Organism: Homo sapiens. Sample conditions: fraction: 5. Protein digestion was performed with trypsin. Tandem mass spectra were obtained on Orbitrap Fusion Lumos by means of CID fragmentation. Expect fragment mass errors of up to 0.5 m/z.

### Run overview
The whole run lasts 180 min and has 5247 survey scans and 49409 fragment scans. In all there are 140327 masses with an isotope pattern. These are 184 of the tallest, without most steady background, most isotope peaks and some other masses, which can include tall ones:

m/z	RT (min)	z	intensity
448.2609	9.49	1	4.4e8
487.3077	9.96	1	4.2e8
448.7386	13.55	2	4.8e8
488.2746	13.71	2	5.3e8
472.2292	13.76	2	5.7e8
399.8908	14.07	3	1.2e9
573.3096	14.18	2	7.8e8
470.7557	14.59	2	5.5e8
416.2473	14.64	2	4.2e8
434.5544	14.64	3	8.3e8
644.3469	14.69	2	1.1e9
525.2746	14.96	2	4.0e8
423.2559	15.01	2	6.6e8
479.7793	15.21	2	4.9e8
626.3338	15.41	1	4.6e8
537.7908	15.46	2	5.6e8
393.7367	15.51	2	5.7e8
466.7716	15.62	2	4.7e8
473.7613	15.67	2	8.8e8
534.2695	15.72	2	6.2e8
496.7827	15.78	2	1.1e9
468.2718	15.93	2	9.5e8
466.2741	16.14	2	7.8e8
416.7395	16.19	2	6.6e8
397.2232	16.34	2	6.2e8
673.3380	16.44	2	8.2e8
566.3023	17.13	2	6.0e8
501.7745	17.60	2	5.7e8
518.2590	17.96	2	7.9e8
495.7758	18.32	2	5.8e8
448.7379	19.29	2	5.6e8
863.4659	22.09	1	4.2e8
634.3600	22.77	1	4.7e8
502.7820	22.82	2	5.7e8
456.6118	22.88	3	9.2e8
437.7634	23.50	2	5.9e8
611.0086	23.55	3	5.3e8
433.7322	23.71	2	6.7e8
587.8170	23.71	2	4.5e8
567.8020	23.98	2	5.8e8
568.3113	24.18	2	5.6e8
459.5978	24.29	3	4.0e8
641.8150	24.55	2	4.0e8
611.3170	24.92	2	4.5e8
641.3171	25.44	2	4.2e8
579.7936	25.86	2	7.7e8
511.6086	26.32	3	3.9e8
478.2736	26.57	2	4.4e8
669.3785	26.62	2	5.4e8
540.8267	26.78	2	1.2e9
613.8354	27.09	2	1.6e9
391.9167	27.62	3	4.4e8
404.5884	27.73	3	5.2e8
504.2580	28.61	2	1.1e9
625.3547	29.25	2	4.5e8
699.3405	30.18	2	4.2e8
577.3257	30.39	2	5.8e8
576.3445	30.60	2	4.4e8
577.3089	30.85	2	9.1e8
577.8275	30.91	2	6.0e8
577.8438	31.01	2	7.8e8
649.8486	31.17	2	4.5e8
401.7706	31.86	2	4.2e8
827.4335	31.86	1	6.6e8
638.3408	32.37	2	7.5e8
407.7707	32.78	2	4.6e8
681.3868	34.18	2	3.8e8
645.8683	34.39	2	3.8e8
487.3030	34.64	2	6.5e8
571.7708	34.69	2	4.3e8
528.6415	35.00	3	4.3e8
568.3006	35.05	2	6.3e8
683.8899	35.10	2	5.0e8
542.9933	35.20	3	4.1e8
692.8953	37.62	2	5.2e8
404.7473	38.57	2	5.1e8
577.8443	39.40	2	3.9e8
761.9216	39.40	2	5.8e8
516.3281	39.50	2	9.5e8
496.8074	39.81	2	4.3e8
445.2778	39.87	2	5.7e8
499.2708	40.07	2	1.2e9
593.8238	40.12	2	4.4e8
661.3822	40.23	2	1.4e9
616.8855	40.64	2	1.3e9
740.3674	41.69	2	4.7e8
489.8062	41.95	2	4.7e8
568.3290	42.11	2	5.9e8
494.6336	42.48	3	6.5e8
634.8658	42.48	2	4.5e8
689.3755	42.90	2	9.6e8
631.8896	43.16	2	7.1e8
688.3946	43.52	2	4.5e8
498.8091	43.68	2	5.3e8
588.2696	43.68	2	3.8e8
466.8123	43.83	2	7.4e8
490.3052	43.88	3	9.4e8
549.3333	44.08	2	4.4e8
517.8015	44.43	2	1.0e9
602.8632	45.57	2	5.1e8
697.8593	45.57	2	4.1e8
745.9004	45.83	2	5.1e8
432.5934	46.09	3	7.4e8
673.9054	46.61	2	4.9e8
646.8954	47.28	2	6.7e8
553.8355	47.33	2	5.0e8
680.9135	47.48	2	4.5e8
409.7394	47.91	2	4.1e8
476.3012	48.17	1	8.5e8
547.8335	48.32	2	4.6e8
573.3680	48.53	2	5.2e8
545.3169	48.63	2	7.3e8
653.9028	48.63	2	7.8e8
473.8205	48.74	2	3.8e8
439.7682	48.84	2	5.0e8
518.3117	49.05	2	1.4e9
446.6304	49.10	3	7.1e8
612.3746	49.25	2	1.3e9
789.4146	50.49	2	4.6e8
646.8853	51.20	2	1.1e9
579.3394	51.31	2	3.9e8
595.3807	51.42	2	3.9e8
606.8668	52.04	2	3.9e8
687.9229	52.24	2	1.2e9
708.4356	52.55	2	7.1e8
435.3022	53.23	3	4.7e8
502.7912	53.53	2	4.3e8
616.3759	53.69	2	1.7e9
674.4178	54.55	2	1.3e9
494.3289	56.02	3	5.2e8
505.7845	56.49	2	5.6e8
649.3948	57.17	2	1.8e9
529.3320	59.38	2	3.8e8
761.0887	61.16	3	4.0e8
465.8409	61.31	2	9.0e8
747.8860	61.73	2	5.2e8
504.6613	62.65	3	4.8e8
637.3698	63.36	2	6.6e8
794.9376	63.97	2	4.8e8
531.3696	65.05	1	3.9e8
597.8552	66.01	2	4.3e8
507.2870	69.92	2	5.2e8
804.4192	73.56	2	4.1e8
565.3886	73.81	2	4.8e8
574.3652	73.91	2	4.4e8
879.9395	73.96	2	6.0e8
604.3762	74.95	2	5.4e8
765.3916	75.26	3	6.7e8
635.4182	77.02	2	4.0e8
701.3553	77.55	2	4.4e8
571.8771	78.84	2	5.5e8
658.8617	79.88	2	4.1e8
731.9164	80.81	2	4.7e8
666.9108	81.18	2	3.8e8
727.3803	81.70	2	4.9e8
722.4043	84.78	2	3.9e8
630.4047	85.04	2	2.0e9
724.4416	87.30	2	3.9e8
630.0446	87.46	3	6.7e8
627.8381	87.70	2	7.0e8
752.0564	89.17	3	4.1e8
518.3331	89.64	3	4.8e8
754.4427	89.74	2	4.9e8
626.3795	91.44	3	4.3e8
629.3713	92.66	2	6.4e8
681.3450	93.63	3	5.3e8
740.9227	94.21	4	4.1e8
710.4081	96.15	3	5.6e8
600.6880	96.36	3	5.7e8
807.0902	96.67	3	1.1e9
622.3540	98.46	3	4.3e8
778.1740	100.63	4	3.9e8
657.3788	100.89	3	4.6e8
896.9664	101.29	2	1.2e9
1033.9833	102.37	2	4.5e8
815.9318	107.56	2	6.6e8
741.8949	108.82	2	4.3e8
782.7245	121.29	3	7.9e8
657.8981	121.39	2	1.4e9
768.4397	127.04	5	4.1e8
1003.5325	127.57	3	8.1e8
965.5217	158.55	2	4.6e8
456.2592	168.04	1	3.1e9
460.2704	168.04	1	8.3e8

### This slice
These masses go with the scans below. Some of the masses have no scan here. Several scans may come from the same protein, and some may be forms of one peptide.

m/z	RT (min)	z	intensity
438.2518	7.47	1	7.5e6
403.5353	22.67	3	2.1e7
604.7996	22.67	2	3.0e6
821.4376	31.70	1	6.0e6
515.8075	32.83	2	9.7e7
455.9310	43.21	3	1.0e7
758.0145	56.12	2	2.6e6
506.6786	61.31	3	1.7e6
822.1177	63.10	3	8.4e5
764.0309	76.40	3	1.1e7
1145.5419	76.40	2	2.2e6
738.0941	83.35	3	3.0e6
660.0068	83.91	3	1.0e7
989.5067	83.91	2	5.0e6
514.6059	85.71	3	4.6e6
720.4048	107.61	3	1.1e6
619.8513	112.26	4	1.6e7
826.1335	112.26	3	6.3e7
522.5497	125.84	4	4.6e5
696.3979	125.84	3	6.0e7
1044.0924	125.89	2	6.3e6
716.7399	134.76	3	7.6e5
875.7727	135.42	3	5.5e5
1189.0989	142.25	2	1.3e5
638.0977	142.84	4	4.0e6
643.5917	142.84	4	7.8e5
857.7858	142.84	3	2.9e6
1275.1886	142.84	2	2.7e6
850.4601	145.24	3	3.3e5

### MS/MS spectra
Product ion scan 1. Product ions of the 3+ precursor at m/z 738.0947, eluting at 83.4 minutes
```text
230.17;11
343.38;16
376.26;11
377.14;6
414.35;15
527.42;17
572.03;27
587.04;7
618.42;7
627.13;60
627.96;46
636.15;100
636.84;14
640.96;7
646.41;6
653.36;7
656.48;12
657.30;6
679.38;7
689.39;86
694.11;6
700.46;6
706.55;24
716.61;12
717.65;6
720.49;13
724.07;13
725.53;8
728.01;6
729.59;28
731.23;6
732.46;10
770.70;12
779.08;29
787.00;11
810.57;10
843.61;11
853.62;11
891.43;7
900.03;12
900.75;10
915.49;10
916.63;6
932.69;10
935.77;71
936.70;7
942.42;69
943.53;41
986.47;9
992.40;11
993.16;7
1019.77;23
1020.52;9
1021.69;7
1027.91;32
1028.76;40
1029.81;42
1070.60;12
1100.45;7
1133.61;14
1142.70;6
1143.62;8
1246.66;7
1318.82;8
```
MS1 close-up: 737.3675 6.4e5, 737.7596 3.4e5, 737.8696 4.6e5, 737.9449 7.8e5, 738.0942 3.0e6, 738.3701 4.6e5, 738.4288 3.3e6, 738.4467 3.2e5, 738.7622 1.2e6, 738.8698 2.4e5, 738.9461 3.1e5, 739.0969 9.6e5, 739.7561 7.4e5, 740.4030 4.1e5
Top hit: (+229.16)-IAIENGDQPLSAELK(+229.16)R (high, 99%)
Source protein: Son of sevenless homolog 1 (SOS1, Q07889)
Marked peaks: 932.69 is y6, 1142.70 is y8, 572.03 is y8++, 636.15 is y9++, 779.08 is y12++, 843.61 is y13++, 900.03 is y14++, 935.77 is y15++, 343.38 is b1, 414.35 is b2, 527.42 is b3, 656.48 is b4, 942.42 is b7, 1070.60 is b8, 640.96 is b10++, 1019.77 is b15++, 627.13 is y9-H2O++, 810.57 is b6-NH3, 732.46 is parent-H2O+++, 657.30 is b4 13C, 943.53 is b7 13C

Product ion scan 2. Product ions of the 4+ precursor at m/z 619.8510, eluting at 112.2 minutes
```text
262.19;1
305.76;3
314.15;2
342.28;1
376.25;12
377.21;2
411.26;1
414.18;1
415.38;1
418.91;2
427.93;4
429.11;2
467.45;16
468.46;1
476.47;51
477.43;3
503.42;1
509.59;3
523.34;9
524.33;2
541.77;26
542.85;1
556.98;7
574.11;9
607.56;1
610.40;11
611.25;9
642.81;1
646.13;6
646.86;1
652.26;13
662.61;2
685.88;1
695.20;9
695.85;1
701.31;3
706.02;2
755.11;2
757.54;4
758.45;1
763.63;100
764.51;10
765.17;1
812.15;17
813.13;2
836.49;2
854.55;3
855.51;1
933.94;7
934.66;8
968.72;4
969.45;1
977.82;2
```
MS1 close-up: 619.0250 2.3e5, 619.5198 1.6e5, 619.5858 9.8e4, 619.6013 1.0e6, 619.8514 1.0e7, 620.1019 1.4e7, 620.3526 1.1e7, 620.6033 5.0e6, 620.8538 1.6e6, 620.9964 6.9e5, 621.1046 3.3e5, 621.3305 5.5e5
Top hit: (+229.16)-LK(+229.16)EPWPNSDPPFSFK(+229.16) (high, 99%)
Source protein: Integrin beta-4 (ITGB4, P16144)
Marked peaks: 376.25 is y1, 523.34 is y2, 610.40 is y3, 305.76 is y3++, 757.54 is y4, 854.55 is y5, 427.93 is y5++, 476.47 is y6++, 556.98 is b5++, 763.63 is b9++, 812.15 is b10++, 933.94 is b12++, 977.82 is b13++, 968.72 is b13-H2O++, 377.21 is y1 13C, 524.33 is y2 13C, 758.45 is y4 13C, 855.51 is y5 13C

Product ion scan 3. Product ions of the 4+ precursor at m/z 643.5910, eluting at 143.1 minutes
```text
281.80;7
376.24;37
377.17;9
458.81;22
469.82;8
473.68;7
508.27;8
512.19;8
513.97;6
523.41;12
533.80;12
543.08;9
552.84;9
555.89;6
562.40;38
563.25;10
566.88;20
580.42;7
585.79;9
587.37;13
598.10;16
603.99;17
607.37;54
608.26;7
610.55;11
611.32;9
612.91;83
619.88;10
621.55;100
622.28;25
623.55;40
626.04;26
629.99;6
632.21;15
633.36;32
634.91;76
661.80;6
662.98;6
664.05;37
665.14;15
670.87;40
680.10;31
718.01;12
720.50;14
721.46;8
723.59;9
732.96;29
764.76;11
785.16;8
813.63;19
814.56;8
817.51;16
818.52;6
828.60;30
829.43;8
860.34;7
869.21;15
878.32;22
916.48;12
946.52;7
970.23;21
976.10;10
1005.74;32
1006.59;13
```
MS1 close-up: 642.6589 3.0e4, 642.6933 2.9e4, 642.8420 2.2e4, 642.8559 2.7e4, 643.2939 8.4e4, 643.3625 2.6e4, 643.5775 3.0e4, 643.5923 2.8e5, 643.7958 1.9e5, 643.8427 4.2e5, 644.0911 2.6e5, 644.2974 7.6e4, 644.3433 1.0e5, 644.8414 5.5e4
Top hit: (+229.16)-DYIPVEGELLFQPGEAWK(+229.16), carrying a sodium ion in place of a proton (+21.982 Da) at an undetermined site (fairly high, 90%)
Source protein: Integrin beta-4 (ITGB4, P16144)
Marked peaks: 376.24 is y1, 562.40 is y2, 281.80 is y2++, 633.36 is y3, 469.82 is y6++, 533.80 is y7++, 607.37 is y8++, 664.05 is y9++, 720.50 is y10++, 785.16 is y11++, 813.63 is y12++, 878.32 is y13++, 976.10 is y15++, 508.27 is b2, 621.55 is b3, 946.52 is b6, 623.55 is b9++, 680.10 is b10++, 970.23 is b15++, 1005.74 is b16++, 670.87 is b10-H2O++, 817.51 is b5 or b12++, 377.17 is y1 13C, 563.25 is y2 13C

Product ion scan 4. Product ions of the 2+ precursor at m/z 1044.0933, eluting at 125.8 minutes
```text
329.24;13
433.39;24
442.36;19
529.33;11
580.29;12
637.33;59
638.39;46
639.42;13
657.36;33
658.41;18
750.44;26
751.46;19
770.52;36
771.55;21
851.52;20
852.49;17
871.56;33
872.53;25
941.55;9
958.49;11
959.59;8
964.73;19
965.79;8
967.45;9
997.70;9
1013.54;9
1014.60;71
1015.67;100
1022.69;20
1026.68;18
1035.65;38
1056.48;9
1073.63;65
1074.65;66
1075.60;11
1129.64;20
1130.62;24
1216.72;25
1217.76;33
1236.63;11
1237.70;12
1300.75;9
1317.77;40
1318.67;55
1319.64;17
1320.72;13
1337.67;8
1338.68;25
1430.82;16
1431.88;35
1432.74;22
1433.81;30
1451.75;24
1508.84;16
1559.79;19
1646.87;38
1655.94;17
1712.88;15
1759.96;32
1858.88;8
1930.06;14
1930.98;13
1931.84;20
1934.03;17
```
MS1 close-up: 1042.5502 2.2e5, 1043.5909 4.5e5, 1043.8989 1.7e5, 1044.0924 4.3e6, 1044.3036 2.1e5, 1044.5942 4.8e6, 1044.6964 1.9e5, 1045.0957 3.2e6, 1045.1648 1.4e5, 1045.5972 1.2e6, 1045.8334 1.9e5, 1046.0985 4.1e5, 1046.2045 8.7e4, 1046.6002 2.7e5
Top hit: (+229.16)-VLSQLTSDYTIGFGK(+229.16) (high, 99%)
Source protein: Integrin beta-4 (ITGB4, P16144)
Marked peaks: 433.39 is y2, 580.29 is y3, 637.33 is y4, 750.44 is y5, 851.52 is y6, 1014.60 is y7, 1129.64 is y8, 1216.72 is y9, 1317.77 is y10, 1430.82 is y11, 329.24 is b1, 442.36 is b2, 529.33 is b3, 657.36 is b4, 770.52 is b5, 871.56 is b6, 958.49 is b7, 1073.63 is b8, 1236.63 is b9, 1337.67 is b10, 1300.75 is y10-NH3, 941.55 is b7-NH3, 1056.48 is b8-NH3, 1433.81 is b11-NH3, 658.41 is b4 13C, 771.55 is b5 13C, 959.59 is b7 13C

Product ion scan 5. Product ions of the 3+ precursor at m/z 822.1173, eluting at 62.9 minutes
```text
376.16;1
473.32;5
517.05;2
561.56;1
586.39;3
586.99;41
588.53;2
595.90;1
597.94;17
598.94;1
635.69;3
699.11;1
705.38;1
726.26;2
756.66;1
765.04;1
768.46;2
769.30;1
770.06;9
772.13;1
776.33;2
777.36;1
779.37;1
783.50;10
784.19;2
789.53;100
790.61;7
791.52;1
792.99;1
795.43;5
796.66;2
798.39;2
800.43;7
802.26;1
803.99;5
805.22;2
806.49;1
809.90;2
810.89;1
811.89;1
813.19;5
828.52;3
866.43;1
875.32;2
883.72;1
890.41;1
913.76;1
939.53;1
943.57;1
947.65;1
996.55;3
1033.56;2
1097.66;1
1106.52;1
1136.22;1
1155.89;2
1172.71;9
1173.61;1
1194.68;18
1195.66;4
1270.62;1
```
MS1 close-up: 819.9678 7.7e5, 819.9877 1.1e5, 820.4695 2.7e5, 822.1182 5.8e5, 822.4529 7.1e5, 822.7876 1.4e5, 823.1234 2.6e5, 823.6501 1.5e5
Top hit: (+229.16)-SISASK(+229.16)AS(+79.97)PPGDLQNPK(+229.16) (medium, 65%); alternatively (+229.16)-SISAS(+79.97)K(+229.16)ASPPGDLQNPK(+229.16) (very low, 20%); alternatively (+229.16)-SIS(+79.97)ASK(+229.16)ASPPGDLQNPK(+229.16) (very low, 5%)
These differ only in where the modification sits.
Source protein: DNA fragmentation factor subunit alpha (DFFA, O00273)
Marked peaks (best match): 473.32 is y2, 828.52 is y5, 1194.68 is y9, 597.94 is y9++, 875.32 is b13++, 1172.71 is b8-H3PO4, 586.99 is b8-H3PO4++, 770.06 is b12-H3PO4++, 789.53 is parent-H3PO4+++, 1173.61 is b8-H3PO4 13C, 1195.66 is y9 13C

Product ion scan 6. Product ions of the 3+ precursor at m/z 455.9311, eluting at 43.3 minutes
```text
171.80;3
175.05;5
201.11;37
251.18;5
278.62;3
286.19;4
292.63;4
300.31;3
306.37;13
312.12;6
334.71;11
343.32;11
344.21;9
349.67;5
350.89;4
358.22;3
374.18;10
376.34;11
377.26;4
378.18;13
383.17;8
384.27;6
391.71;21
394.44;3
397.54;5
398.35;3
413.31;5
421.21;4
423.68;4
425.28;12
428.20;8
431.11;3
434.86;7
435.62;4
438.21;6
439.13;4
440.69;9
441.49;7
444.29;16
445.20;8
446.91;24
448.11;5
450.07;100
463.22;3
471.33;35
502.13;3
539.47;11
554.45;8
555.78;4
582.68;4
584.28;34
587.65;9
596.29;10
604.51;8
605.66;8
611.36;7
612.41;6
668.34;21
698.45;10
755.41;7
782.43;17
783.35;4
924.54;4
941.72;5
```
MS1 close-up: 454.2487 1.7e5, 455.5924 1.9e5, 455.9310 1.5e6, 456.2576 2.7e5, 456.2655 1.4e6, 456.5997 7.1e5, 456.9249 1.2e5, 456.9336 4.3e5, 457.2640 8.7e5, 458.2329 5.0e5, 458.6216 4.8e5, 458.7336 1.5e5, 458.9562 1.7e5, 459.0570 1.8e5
Top hit: (+229.16)-QLLNGGELHR (high, 99%)
Source protein: Integrin beta-4 (ITGB4, P16144)
Marked peaks: 175.05 is y1, 312.12 is y2, 425.28 is y3, 554.45 is y4, 611.36 is y5, 306.37 is y5++, 668.34 is y6, 334.71 is y6++, 782.43 is y7, 391.71 is y7++, 358.22 is b1, 584.28 is b3, 698.45 is b4, 755.41 is b5, 378.18 is b5++, 596.29 is b9++, 924.54 is b7-NH3, 471.33 is b2 or b7++, 450.07 is parent-H2O+++, 783.35 is y7 13C

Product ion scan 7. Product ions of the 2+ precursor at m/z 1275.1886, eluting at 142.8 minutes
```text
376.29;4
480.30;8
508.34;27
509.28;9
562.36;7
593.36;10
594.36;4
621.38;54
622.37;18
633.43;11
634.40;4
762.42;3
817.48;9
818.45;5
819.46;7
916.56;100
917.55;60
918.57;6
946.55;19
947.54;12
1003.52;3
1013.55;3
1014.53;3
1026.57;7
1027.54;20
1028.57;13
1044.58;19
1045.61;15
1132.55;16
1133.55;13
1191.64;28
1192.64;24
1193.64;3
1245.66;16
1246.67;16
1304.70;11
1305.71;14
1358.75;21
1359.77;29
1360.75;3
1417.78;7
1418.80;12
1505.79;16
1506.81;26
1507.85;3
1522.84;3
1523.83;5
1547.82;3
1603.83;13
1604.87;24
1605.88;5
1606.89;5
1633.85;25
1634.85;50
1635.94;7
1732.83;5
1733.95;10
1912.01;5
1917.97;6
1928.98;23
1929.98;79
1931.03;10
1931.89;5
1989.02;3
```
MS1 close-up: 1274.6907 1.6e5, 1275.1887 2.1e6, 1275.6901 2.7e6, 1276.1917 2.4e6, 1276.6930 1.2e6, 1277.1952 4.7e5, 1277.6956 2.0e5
Relative to scan 3, the neutral mass is about 21.97 Da lighter. Shared peaks include that scan's b2, b3, b6, y1, y2 and y3.
Top hit: (+229.16)-DYIPVEGELLFQPGEAWK(+229.16) (high, 99%)
Source protein: Integrin beta-4 (ITGB4, P16144)
Marked peaks: 376.29 is y1, 562.36 is y2, 633.43 is y3, 762.42 is y4, 819.46 is y5, 916.56 is y6, 1044.58 is y7, 1191.64 is y8, 1304.70 is y9, 1417.78 is y10, 1603.83 is y12, 1732.83 is y13, 1928.98 is y15, 508.34 is b2, 621.38 is b3, 817.48 is b5, 946.55 is b6, 1003.52 is b7, 1132.55 is b8, 1245.66 is b9, 1358.75 is b10, 1505.79 is b11, 1633.85 is b12, 1026.57 is y7-H2O, 1027.54 is y7-NH3, 1912.01 is y15-NH3, 480.30 is a2, 593.36 is a3, 509.28 is b2 13C, 622.37 is b3 13C, 634.40 is y3 13C, 818.45 is b5 13C, 917.55 is y6 13C, 947.54 is b6 13C, 1028.57 is y7-NH3 13C, 1045.61 is y7 13C, 1133.55 is b8 13C, 1192.64 is y8 13C

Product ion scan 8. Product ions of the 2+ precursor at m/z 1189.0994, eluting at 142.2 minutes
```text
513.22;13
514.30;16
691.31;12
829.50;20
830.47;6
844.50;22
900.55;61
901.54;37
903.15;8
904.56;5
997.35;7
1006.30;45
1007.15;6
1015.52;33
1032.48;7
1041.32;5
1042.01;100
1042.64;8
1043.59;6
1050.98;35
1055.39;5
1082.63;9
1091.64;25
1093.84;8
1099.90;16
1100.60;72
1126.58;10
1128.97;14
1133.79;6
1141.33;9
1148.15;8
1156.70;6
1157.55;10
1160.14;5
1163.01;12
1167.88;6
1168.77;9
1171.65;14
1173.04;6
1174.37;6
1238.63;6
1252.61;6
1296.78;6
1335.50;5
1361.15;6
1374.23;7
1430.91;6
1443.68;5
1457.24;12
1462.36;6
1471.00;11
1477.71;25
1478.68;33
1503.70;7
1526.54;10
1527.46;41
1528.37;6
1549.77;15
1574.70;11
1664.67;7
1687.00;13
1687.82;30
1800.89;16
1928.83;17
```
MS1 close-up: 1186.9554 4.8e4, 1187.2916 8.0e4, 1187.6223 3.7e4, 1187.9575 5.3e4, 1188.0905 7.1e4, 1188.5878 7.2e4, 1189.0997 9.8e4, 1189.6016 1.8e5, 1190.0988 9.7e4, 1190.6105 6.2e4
Top hit: (+229.16)-ISGNLDAPEGGFDAILQTAVC(+57.02) (medium, 80%)
Source protein: Integrin beta-4 (ITGB4, P16144), if the peptide is right
Marked peaks: 691.31 is y6, 1477.71 is y14, 829.50 is b6, 900.55 is b7, 997.35 is b8, 1126.58 is b9, 1687.00 is b15, 830.47 is b6 13C, 901.54 is b7 13C

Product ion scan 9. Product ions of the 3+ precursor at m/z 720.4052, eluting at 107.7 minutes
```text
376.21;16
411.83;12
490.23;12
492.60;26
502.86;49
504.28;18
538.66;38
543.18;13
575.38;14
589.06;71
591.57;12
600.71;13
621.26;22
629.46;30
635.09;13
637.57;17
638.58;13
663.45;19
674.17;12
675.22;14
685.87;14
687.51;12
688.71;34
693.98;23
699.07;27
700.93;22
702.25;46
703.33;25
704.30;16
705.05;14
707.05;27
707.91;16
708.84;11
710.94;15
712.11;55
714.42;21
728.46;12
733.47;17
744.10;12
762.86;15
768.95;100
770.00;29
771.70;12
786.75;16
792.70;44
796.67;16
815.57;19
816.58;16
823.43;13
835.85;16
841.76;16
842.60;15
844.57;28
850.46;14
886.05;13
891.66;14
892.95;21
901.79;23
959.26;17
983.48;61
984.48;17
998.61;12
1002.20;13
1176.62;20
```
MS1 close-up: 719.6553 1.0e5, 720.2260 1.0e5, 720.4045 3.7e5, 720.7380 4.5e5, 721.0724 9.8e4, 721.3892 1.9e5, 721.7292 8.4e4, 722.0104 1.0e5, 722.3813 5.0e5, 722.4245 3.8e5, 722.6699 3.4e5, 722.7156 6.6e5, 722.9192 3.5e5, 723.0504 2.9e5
Top hit: (+229.16)-VLSAVAAYATPASPASLGQR (fairly high, 90%)
Source protein: DALR anticodon-binding domain-containing protein 3 (DALRD3, Q5D0E6)
Marked peaks: 728.46 is y7, 815.57 is y8, 983.48 is y10, 492.60 is y10++, 502.86 is b8++, 1176.62 is b10, 589.06 is b10++, 637.57 is b11++, 823.43 is b7-H2O, 543.18 is y11++ or y5-NH3, 714.42 is parent-H2O+++, 984.48 is y10 13C

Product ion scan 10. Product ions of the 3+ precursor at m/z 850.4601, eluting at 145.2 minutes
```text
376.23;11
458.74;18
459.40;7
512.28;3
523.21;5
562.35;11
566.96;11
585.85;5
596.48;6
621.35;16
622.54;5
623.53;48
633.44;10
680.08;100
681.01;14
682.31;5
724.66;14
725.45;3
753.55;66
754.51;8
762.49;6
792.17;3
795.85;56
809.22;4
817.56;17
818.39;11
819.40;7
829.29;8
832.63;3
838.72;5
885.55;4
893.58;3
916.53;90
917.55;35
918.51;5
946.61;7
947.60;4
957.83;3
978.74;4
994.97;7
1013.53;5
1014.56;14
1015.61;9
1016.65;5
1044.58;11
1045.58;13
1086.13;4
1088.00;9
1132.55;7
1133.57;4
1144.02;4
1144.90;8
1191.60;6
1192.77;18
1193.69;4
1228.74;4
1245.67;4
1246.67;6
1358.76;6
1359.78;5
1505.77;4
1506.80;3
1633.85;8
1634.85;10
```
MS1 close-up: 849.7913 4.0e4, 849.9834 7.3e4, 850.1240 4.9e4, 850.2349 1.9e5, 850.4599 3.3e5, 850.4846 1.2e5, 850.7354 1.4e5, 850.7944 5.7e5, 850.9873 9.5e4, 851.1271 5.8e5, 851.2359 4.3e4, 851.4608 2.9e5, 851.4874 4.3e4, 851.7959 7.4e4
The same neutral mass as scan 7, at another charge, but 2 min later. Recurring here: that scan's b12, y1, y2, y3, y4, y6, y7 and y8.
Top hit: (+229.16)-DYIPVEGELLFQPGEAWK(+229.16) (high, 99%)
Source protein: Integrin beta-4 (ITGB4, P16144)
Marked peaks: 376.23 is y1, 562.35 is y2, 633.44 is y3, 762.49 is y4, 916.53 is y6, 458.74 is y6++, 1044.58 is y7, 1191.60 is y8, 596.48 is y8++, 621.35 is b3, 946.61 is b6, 1132.55 is b8, 566.96 is b8++, 1245.67 is b9, 623.53 is b9++, 1358.76 is b10, 680.08 is b10++, 1505.77 is b11, 753.55 is b11++, 1633.85 is b12, 1088.00 is b17++, 885.55 is b14-H2O++, 817.56 is b5 or b12++, 622.54 is b3 13C, 917.55 is y6 13C, 947.60 is b6 13C, 1133.57 is b8 13C, 1359.78 is b10 13C, 1506.80 is b11 13C

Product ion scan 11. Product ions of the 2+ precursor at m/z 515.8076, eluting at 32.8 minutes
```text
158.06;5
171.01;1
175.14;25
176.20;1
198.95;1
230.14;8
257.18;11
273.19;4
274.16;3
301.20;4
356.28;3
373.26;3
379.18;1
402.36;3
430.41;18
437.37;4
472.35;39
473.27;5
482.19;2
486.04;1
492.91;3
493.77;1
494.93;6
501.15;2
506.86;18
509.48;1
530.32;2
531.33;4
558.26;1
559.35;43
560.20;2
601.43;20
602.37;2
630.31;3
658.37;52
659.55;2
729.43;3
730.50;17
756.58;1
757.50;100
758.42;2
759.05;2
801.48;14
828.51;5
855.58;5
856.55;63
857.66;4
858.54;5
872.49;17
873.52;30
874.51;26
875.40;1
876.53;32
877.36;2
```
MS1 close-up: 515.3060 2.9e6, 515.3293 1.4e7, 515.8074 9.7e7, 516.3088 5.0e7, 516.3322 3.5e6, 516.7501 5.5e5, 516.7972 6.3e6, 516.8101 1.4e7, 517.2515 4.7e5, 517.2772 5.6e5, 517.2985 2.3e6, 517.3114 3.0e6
Top hit: (+229.16)-AEEVVVR (high, 99%)
Source protein: Integrin beta-4 (ITGB4, P16144)
Marked peaks: 175.14 is y1, 373.26 is y3, 472.35 is y4, 601.43 is y5, 730.50 is y6, 430.41 is b2, 559.35 is b3, 658.37 is b4, 757.50 is b5, 856.55 is b6, 158.06 is y1-NH3, 257.18 is y2-NH3, 356.28 is y3-NH3, 273.19 is a1, 402.36 is a2, 531.33 is a3, 729.43 is a5, 828.51 is a6, 506.86 is parent-H2O++, 473.27 is y4 13C, 560.20 is b3 13C, 602.37 is y5 13C, 659.55 is b4 13C, 758.42 is b5 13C, 857.66 is b6 13C

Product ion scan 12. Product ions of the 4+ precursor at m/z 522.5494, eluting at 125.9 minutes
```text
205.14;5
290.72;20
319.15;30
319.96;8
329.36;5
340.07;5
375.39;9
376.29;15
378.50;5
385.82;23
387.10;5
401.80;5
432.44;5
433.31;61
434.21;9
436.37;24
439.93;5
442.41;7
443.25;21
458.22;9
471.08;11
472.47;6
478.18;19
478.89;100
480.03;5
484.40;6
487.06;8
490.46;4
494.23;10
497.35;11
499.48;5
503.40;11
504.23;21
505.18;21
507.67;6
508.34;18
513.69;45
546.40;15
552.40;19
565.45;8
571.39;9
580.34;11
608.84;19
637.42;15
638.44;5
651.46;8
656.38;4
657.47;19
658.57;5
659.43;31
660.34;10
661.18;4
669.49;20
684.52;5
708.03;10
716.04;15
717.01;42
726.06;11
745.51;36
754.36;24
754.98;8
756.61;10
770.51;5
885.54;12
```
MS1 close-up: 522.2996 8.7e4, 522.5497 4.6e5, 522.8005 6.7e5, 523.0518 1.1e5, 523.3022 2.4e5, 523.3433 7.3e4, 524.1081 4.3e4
Same neutral mass as scan 4, at another charge and at about the same time. Shared peaks include scan 4's b1, b2, b4, b5, y2, y3 and y4.
Top hit: (+229.16)-VLSQLTSDYTIGFGK(+229.16) (high, 99%)
Source protein: Integrin beta-4 (ITGB4, P16144)
Marked peaks: 376.29 is y1, 433.31 is y2, 580.34 is y3, 290.72 is y3++, 637.42 is y4, 565.45 is y8++, 608.84 is y9++, 659.43 is y10++, 716.04 is y11++, 329.36 is b1, 442.41 is b2, 657.47 is b4, 770.51 is b5, 669.49 is b10++, 726.06 is b11++, 754.36 is b12++, 717.01 is b11-H2O++, 745.51 is b12-H2O++, 434.21 is y2 13C, 638.44 is y4 13C, 658.57 is b4 13C

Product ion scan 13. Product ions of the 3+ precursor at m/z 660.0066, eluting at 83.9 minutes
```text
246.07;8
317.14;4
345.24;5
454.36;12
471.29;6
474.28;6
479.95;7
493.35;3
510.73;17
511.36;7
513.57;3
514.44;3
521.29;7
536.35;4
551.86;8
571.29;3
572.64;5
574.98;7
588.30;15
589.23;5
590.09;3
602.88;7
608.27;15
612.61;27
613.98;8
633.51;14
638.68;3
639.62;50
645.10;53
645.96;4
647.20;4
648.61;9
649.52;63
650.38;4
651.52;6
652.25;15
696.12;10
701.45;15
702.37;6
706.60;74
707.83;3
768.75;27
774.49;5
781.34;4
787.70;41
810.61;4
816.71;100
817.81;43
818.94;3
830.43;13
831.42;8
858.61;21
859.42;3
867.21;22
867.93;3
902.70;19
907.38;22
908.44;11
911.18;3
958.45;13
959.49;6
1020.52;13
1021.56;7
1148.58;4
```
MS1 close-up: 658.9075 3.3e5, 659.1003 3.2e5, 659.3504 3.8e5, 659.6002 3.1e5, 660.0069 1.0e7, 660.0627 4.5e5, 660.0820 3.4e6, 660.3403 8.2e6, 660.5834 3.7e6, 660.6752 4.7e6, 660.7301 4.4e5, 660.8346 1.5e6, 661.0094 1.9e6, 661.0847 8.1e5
Top hit: (+229.16)-QYQEEIQELNEVAR (high, 99%)
Source protein: FGFR1 oncogene partner 2 (FGFR1OP2, Q9NVK5)
Marked peaks: 246.07 is y2, 345.24 is y3, 474.28 is y4, 588.30 is y5, 701.45 is y6, 830.43 is y7, 958.45 is y8, 479.95 is y8++, 536.35 is y9++, 521.29 is b2, 649.52 is b3, 907.38 is b5, 454.36 is b5++, 1020.52 is b6, 510.73 is b6++, 1148.58 is b7, 574.98 is b7++, 639.62 is b8++, 696.12 is b9++, 867.21 is b12++, 902.70 is b13++, 571.29 is y5-NH3, 493.35 is a2, 589.23 is y5 13C, 650.38 is b3 13C, 702.37 is y6 13C, 831.42 is y7 13C, 908.44 is b5 13C, 959.49 is y8 13C, 1021.56 is b6 13C

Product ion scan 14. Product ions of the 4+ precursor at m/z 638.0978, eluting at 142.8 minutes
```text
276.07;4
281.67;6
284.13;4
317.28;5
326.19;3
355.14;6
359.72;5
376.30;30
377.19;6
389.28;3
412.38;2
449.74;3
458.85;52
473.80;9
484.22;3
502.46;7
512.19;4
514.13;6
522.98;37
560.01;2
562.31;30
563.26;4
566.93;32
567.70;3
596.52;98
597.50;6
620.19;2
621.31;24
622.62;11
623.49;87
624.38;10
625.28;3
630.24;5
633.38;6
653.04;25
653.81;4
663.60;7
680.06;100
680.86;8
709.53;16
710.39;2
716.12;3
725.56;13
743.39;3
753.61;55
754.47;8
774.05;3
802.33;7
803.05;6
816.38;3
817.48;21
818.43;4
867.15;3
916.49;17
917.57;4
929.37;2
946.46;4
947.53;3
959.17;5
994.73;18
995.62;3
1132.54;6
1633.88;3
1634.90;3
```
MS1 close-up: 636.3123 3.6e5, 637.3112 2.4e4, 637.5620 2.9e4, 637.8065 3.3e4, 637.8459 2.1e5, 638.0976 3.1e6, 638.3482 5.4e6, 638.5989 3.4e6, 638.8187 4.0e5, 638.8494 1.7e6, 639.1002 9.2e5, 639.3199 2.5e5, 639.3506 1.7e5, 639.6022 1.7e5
Same neutral mass as scan 7, at another charge and at about the same time. Recurring here: scan 7's b5, b6, b8, b12, y1, y2, y3 and y6.
Top hit: (+229.16)-DYIPVEGELLFQPGEAWK(+229.16) (high, 99%)
Source protein: Integrin beta-4 (ITGB4, P16144)
Marked peaks: 376.30 is y1, 562.31 is y2, 281.67 is y2++, 633.38 is y3, 916.49 is y6, 458.85 is y6++, 522.98 is y7++, 596.52 is y8++, 653.04 is y9++, 709.53 is y10++, 774.05 is y11++, 867.15 is y13++, 621.31 is b3, 817.48 is b5, 946.46 is b6, 473.80 is b6++, 1132.54 is b8, 566.93 is b8++, 623.49 is b9++, 680.06 is b10++, 753.61 is b11++, 1633.88 is b12, 959.17 is b15++, 994.73 is b16++, 377.19 is y1 13C, 563.26 is y2 13C, 818.43 is b5 13C, 917.57 is y6 13C, 1634.90 is b12 13C

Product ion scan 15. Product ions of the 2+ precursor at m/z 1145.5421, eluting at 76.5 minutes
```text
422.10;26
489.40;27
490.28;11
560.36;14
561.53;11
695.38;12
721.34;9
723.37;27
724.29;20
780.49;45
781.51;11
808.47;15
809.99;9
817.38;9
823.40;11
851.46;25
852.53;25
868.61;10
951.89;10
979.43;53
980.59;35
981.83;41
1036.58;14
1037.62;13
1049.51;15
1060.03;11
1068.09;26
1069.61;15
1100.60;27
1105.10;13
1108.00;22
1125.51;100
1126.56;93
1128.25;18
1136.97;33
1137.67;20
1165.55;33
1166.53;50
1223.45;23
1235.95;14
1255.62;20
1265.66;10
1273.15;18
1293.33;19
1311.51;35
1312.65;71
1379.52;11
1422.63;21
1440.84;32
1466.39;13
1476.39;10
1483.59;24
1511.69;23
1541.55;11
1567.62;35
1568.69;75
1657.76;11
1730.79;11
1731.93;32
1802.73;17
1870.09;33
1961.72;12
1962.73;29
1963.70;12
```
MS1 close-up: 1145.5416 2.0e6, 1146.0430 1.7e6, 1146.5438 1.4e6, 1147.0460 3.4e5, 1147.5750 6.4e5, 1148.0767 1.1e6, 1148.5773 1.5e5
Top hit: (+229.16)-VC(+57.02)AYGAQGEGPYSSLVSC(+57.02)R (high, 99%)
Source protein: Integrin beta-4 (ITGB4, P16144)
Marked peaks: 422.10 is y3, 721.34 is y6, 808.47 is y7, 1125.51 is y10, 1311.51 is y12, 1567.62 is y15, 1730.79 is y16, 1961.72 is y18, 981.83 is y18++, 489.40 is b2, 560.36 is b3, 723.37 is b4, 780.49 is b5, 851.46 is b6, 979.43 is b7, 1036.58 is b8, 1165.55 is b9, 1422.63 is y13-NH3, 695.38 is a4, 823.40 is a6, 1136.97 is parent-H2O++, 490.28 is b2 13C, 781.51 is b5 13C, 980.59 is b7 13C

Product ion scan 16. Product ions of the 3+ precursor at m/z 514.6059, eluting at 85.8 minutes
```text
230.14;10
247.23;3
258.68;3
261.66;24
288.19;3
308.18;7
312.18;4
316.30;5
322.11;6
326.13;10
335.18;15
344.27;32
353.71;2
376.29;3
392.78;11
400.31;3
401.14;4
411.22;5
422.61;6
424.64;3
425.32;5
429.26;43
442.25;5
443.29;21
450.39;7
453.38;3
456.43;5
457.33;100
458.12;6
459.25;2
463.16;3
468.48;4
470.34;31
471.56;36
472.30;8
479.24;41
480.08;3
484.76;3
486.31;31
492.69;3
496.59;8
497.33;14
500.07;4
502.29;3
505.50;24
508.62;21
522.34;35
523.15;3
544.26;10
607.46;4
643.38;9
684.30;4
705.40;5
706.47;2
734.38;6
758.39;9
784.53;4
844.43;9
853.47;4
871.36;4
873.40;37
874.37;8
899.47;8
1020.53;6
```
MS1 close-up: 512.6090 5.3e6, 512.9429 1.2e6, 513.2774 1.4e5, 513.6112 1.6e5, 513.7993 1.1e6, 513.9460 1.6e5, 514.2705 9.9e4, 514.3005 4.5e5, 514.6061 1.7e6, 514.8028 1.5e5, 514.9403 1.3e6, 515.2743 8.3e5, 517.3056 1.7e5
Top hit: (+229.16)-QWVDDFPLHR (high, 99%)
Source protein: Krev interaction trapped protein 1 (KRIT1, O00522)
Marked peaks: 312.18 is y2, 425.32 is y3, 522.34 is y4, 261.66 is y4++, 335.18 is y5++, 784.53 is y6, 392.78 is y6++, 899.47 is y7, 450.39 is y7++, 544.26 is b2, 643.38 is b3, 758.39 is b4, 873.40 is b5, 1020.53 is b6, 684.30 is b9++, 508.62 is parent-H2O+++, 523.15 is y4 13C, 874.37 is b5 13C

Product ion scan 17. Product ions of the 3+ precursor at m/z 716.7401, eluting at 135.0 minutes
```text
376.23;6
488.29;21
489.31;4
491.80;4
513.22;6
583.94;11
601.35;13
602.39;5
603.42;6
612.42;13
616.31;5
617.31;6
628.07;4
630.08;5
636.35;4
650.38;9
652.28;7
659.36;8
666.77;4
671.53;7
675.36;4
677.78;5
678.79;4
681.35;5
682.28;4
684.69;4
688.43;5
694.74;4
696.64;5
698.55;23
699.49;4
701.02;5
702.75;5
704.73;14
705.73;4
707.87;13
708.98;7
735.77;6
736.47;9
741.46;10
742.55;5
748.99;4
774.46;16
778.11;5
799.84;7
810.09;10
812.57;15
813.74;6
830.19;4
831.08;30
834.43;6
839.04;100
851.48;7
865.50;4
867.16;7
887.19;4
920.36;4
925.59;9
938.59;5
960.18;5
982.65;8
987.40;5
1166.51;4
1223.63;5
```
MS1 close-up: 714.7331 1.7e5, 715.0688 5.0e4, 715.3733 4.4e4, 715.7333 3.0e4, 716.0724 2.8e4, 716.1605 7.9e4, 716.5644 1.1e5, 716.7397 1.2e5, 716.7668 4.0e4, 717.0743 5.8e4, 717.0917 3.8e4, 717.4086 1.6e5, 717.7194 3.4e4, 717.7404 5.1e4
Top hit: (+229.16)-LAVVEALGPMSHLLPSER (high, 99%)
Source protein: Maestro heat-like repeat-containing protein family member 1 (MROH1, Q8NDA8)
Marked peaks: 488.29 is y4, 601.35 is y5, 851.48 is y7, 938.59 is y8, 583.94 is y10++, 1223.63 is y11, 704.73 is y13++, 741.46 is b5, 812.57 is b6, 925.59 is b7, 982.65 is b8, 774.46 is b13++, 831.08 is b14++, 834.43 is y7-NH3, 612.42 is b4 or y11++, 489.31 is y4 13C, 602.39 is y5 13C, 742.55 is b5 13C, 813.74 is b6 13C

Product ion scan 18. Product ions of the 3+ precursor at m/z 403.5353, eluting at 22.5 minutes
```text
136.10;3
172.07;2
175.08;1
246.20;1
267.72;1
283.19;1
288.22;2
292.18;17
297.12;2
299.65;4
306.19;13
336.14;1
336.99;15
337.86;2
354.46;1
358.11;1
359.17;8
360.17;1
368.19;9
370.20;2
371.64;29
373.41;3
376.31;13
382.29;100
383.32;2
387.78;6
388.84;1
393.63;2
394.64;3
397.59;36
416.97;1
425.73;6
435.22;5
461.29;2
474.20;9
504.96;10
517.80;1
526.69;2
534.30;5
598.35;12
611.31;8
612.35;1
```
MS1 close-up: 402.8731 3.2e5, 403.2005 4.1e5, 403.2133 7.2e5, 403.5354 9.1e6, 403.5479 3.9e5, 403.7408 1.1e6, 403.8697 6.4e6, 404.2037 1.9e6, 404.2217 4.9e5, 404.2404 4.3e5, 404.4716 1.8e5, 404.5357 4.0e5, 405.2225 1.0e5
Top hit: (+229.16)-EDHYM(+15.99)LR (high, 99%)
Source protein: Integrin beta-4 (ITGB4, P16144)
Marked peaks: 288.22 is y2, 435.22 is y3, 598.35 is y4, 299.65 is y4++, 368.19 is y5++, 425.73 is y6++, 359.17 is b1, 474.20 is b2, 611.31 is b3, 306.19 is b3++, 387.78 is b4++, 461.29 is b5++, 397.59 is parent-H2O+++, 136.10 is imm(Y), 360.17 is b1 13C, 612.35 is b3 13C

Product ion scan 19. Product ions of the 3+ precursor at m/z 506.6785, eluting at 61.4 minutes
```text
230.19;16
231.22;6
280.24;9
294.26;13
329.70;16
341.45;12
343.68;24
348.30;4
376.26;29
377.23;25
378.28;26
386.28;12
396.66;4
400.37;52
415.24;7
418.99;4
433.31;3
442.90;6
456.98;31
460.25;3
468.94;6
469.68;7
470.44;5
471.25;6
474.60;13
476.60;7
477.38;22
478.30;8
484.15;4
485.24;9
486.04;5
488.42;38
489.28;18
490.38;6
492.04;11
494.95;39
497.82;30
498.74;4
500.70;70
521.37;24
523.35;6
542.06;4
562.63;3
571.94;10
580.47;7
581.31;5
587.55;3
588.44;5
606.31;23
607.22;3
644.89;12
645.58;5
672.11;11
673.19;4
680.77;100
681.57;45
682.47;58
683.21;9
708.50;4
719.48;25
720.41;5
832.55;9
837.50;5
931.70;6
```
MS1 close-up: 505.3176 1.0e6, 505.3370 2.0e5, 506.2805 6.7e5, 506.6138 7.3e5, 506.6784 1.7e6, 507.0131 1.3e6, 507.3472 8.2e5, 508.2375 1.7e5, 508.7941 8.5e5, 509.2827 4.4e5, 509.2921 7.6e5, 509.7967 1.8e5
Top hit: (+229.16)-K(+229.16)VLLETK(+229.16) (high, 99%)
Source protein: Krev interaction trapped protein 1 (KRIT1, O00522)
Marked peaks: 376.26 is y1, 477.38 is y2, 606.31 is y3, 719.48 is y4, 832.55 is y5, 931.70 is y6, 587.55 is b1, 294.26 is b1++, 343.68 is b2++, 400.37 is b3++, 456.98 is b4++, 521.37 is b5++, 571.94 is b6++, 588.44 is y3-H2O, 500.70 is parent-H2O+++, 478.30 is y2 13C, 607.22 is y3 13C, 720.41 is y4 13C

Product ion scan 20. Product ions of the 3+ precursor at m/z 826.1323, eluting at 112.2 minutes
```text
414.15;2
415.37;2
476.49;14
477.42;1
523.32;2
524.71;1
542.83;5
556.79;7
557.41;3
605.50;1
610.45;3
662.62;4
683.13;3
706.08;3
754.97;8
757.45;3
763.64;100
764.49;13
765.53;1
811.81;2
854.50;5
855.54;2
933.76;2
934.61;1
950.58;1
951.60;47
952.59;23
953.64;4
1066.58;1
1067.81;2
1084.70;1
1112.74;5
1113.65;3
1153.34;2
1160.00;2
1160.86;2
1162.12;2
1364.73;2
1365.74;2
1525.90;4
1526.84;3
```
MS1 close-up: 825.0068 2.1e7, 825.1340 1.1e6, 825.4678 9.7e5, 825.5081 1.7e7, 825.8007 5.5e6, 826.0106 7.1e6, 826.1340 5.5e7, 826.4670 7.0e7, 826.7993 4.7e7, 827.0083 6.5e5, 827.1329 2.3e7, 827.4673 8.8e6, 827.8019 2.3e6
The same neutral mass as scan 2, in a different charge state and at about the same time. Shared peaks include that scan's b9++, y3, y4, y5 and y6++.
Top hit: (+229.16)-LK(+229.16)EPWPNSDPPFSFK(+229.16) (high, 99%)
Source protein: Integrin beta-4 (ITGB4, P16144)
Marked peaks: 610.45 is y3, 757.45 is y4, 854.50 is y5, 951.60 is y6, 476.49 is y6++, 1066.58 is y7, 1364.73 is y10, 683.13 is y10++, 415.37 is b3++, 1112.74 is b5, 662.62 is b7++, 706.08 is b8++, 1525.90 is b9, 763.64 is b9++, 855.54 is y5 13C, 952.59 is y6 13C, 1113.65 is b5 13C, 1365.74 is y10 13C, 1526.84 is b9 13C

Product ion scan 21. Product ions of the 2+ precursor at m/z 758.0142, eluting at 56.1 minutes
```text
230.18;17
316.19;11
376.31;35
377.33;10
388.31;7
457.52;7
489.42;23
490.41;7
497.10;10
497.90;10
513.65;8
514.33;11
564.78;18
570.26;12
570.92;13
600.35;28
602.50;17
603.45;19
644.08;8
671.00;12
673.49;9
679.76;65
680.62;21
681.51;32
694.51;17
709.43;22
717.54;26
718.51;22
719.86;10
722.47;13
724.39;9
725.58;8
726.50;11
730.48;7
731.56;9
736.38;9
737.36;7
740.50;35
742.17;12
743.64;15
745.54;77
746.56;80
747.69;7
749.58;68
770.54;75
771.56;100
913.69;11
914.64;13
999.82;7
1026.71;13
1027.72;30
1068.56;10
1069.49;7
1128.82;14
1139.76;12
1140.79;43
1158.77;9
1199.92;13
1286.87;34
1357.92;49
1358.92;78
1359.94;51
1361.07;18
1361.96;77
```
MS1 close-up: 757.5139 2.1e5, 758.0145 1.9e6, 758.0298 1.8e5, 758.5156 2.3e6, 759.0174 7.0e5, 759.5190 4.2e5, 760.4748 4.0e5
Top hit: (+229.16)-SAK(+229.16)PALLK(+229.16) (high, 99%)
Source protein: Integrin beta-4 (ITGB4, P16144)
Marked peaks: 376.31 is y1, 489.42 is y2, 602.50 is y3, 673.49 is y4, 770.54 is y5, 564.78 is y6++, 388.31 is b2, 745.54 is b3, 913.69 is b5, 457.52 is b5++, 1026.71 is b6, 1139.76 is b7, 717.54 is a3, 377.33 is y1 13C, 490.41 is y2 13C

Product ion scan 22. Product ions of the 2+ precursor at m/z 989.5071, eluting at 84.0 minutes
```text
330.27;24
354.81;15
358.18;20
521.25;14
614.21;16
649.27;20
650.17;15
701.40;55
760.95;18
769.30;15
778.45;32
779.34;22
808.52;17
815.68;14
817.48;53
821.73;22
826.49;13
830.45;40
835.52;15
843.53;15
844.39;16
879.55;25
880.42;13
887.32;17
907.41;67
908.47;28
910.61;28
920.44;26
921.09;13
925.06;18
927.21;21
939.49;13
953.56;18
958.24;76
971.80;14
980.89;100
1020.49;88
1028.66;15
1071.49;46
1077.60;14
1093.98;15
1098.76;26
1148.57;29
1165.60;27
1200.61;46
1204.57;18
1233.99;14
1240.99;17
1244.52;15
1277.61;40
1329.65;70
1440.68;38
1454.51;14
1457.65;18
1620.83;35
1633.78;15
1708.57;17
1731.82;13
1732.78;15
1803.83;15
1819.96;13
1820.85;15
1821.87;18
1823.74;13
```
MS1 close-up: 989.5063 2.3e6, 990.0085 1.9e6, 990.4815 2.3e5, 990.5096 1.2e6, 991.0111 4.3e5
The same neutral mass as scan 13, in a different charge state and at about the same time. Shared peaks include scan 13's b2, b3, b5, b6, b7, y6 and y7.
Top hit: (+229.16)-QYQEEIQELNEVAR (high, 99%)
Source protein: FGFR1 oncogene partner 2 (FGFR1OP2, Q9NVK5)
Marked peaks: 701.40 is y6, 830.45 is y7, 1071.49 is y9, 1200.61 is y10, 1329.65 is y11, 1457.65 is y12, 1620.83 is y13, 358.18 is b1, 521.25 is b2, 649.27 is b3, 778.45 is b4, 907.41 is b5, 1020.49 is b6, 1148.57 is b7, 1277.61 is b8, 1633.78 is b11, 1803.83 is b13, 1440.68 is y12-NH3, 330.27 is a1, 980.89 is parent-H2O++, 908.47 is b5 13C

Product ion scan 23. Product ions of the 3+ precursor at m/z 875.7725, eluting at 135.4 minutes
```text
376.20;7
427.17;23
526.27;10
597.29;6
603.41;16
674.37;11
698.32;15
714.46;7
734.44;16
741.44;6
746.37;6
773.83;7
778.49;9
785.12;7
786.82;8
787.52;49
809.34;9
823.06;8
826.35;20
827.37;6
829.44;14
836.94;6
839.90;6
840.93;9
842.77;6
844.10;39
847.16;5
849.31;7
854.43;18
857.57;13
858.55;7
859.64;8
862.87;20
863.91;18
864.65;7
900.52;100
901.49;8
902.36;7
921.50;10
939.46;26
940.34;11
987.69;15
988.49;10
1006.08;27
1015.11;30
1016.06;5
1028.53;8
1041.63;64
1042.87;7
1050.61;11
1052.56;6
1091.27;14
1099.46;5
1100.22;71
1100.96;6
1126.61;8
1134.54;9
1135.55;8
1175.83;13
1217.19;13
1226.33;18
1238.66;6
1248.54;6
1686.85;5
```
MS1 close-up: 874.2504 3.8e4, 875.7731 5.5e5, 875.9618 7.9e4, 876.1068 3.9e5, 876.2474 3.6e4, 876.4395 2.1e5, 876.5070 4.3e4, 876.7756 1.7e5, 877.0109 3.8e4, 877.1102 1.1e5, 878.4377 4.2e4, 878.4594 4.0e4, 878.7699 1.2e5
Top hit: (+229.16)-ISGNLDAPEGGFDAILQTAVC(+47.98)TR (fairly high, 90%)
Source protein: Integrin beta-4 (ITGB4, P16144)
Marked peaks: 427.17 is y3, 526.27 is y4, 597.29 is y5, 698.32 is y6, 826.35 is y7, 939.46 is y8, 1052.56 is y9, 1238.66 is y11, 714.46 is b5, 829.44 is b6, 1126.61 is b9, 787.52 is b14++, 1686.85 is b15, 844.10 is b15++, 1015.11 is b18++, 1050.61 is b19++, 1100.22 is b20++, 1175.83 is b21++, 1226.33 is b22++, 809.34 is y7-NH3, 921.50 is y8-H2O, 741.44 is y14-H2O++, 854.43 is y16-H2O++, 778.49 is b14-H2O++, 1006.08 is b18-H2O++, 1041.63 is b19-H2O++, 1091.27 is b20-H2O++, 1217.19 is b22-H2O++, 900.52 is b7 or b16++, 827.37 is y7 13C, 940.34 is y8 13C

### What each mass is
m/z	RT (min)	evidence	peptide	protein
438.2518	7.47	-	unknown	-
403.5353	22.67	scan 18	(+229.16)-EDHYM(+15.99)LR	ITGB4
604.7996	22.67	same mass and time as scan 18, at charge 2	(+229.16)-EDHYM(+15.99)LR	ITGB4
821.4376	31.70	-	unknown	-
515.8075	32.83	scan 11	(+229.16)-AEEVVVR	ITGB4
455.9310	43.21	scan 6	(+229.16)-QLLNGGELHR	ITGB4
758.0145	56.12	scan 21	(+229.16)-SAK(+229.16)PALLK(+229.16)	ITGB4
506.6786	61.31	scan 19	(+229.16)-K(+229.16)VLLETK(+229.16)	KRIT1
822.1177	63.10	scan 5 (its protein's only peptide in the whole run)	(+229.16)-SISASK(+229.16)AS(+79.97)PPGDLQNPK(+229.16) (site uncertain)	DFFA (rests on one peptide)
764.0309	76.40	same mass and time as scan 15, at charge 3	(+229.16)-VC(+57.02)AYGAQGEGPYSSLVSC(+57.02)R	ITGB4
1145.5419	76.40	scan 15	(+229.16)-VC(+57.02)AYGAQGEGPYSSLVSC(+57.02)R	ITGB4
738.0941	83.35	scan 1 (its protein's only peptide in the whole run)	(+229.16)-IAIENGDQPLSAELK(+229.16)R	SOS1 (rests on one peptide)
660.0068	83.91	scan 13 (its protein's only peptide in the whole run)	(+229.16)-QYQEEIQELNEVAR	FGFR1OP2 (rests on one peptide)
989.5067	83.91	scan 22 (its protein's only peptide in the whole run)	(+229.16)-QYQEEIQELNEVAR	FGFR1OP2 (rests on one peptide)
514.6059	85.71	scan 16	(+229.16)-QWVDDFPLHR	KRIT1
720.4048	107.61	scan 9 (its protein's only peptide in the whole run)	(+229.16)-VLSAVAAYATPASPASLGQR	DALRD3 (rests on one peptide)
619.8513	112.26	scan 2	(+229.16)-LK(+229.16)EPWPNSDPPFSFK(+229.16)	ITGB4
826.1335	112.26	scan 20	(+229.16)-LK(+229.16)EPWPNSDPPFSFK(+229.16)	ITGB4
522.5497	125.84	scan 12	(+229.16)-VLSQLTSDYTIGFGK(+229.16)	ITGB4
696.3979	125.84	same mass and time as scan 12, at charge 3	(+229.16)-VLSQLTSDYTIGFGK(+229.16)	ITGB4
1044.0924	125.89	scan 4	(+229.16)-VLSQLTSDYTIGFGK(+229.16)	ITGB4
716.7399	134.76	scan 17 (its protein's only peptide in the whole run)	(+229.16)-LAVVEALGPMSHLLPSER	MROH1 (rests on one peptide)
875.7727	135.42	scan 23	(+229.16)-ISGNLDAPEGGFDAILQTAVC(+47.98)TR	ITGB4
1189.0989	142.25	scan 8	(+229.16)-ISGNLDAPEGGFDAILQTAVC(+57.02) (uncertain)	ITGB4, if the peptide is right
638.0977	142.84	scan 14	(+229.16)-DYIPVEGELLFQPGEAWK(+229.16)	ITGB4
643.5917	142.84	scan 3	(+229.16)-DYIPVEGELLFQPGEAWK(+229.16), carrying a sodium ion in place of a proton (+21.982 Da) at an undetermined site	ITGB4
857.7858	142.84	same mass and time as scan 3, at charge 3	(+229.16)-DYIPVEGELLFQPGEAWK(+229.16) plus a sodium ion in place of a proton (+21.982 Da), site not determined	ITGB4
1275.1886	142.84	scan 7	(+229.16)-DYIPVEGELLFQPGEAWK(+229.16)	ITGB4
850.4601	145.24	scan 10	(+229.16)-DYIPVEGELLFQPGEAWK(+229.16)	ITGB4

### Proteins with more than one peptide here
- Scans 2, 3, 4, 6, 7, 10, 11, 12, 14, 15, 18, 20, 21 and 23: 9 peptides of Integrin beta-4 (ITGB4, P16144). These scans cover residues 159-173, 190-204, 225-247, 664-670, 759-765, 893-900, 1038-1055, 1196-1214 and 1565-1574 of its 1822 residues. Scan 8 may belong here too.
- Scans 16 and 19: 2 peptides of Krev interaction trapped protein 1 (KRIT1, O00522). These scans cover residues 51-57 and 285-294 of its 736 residues.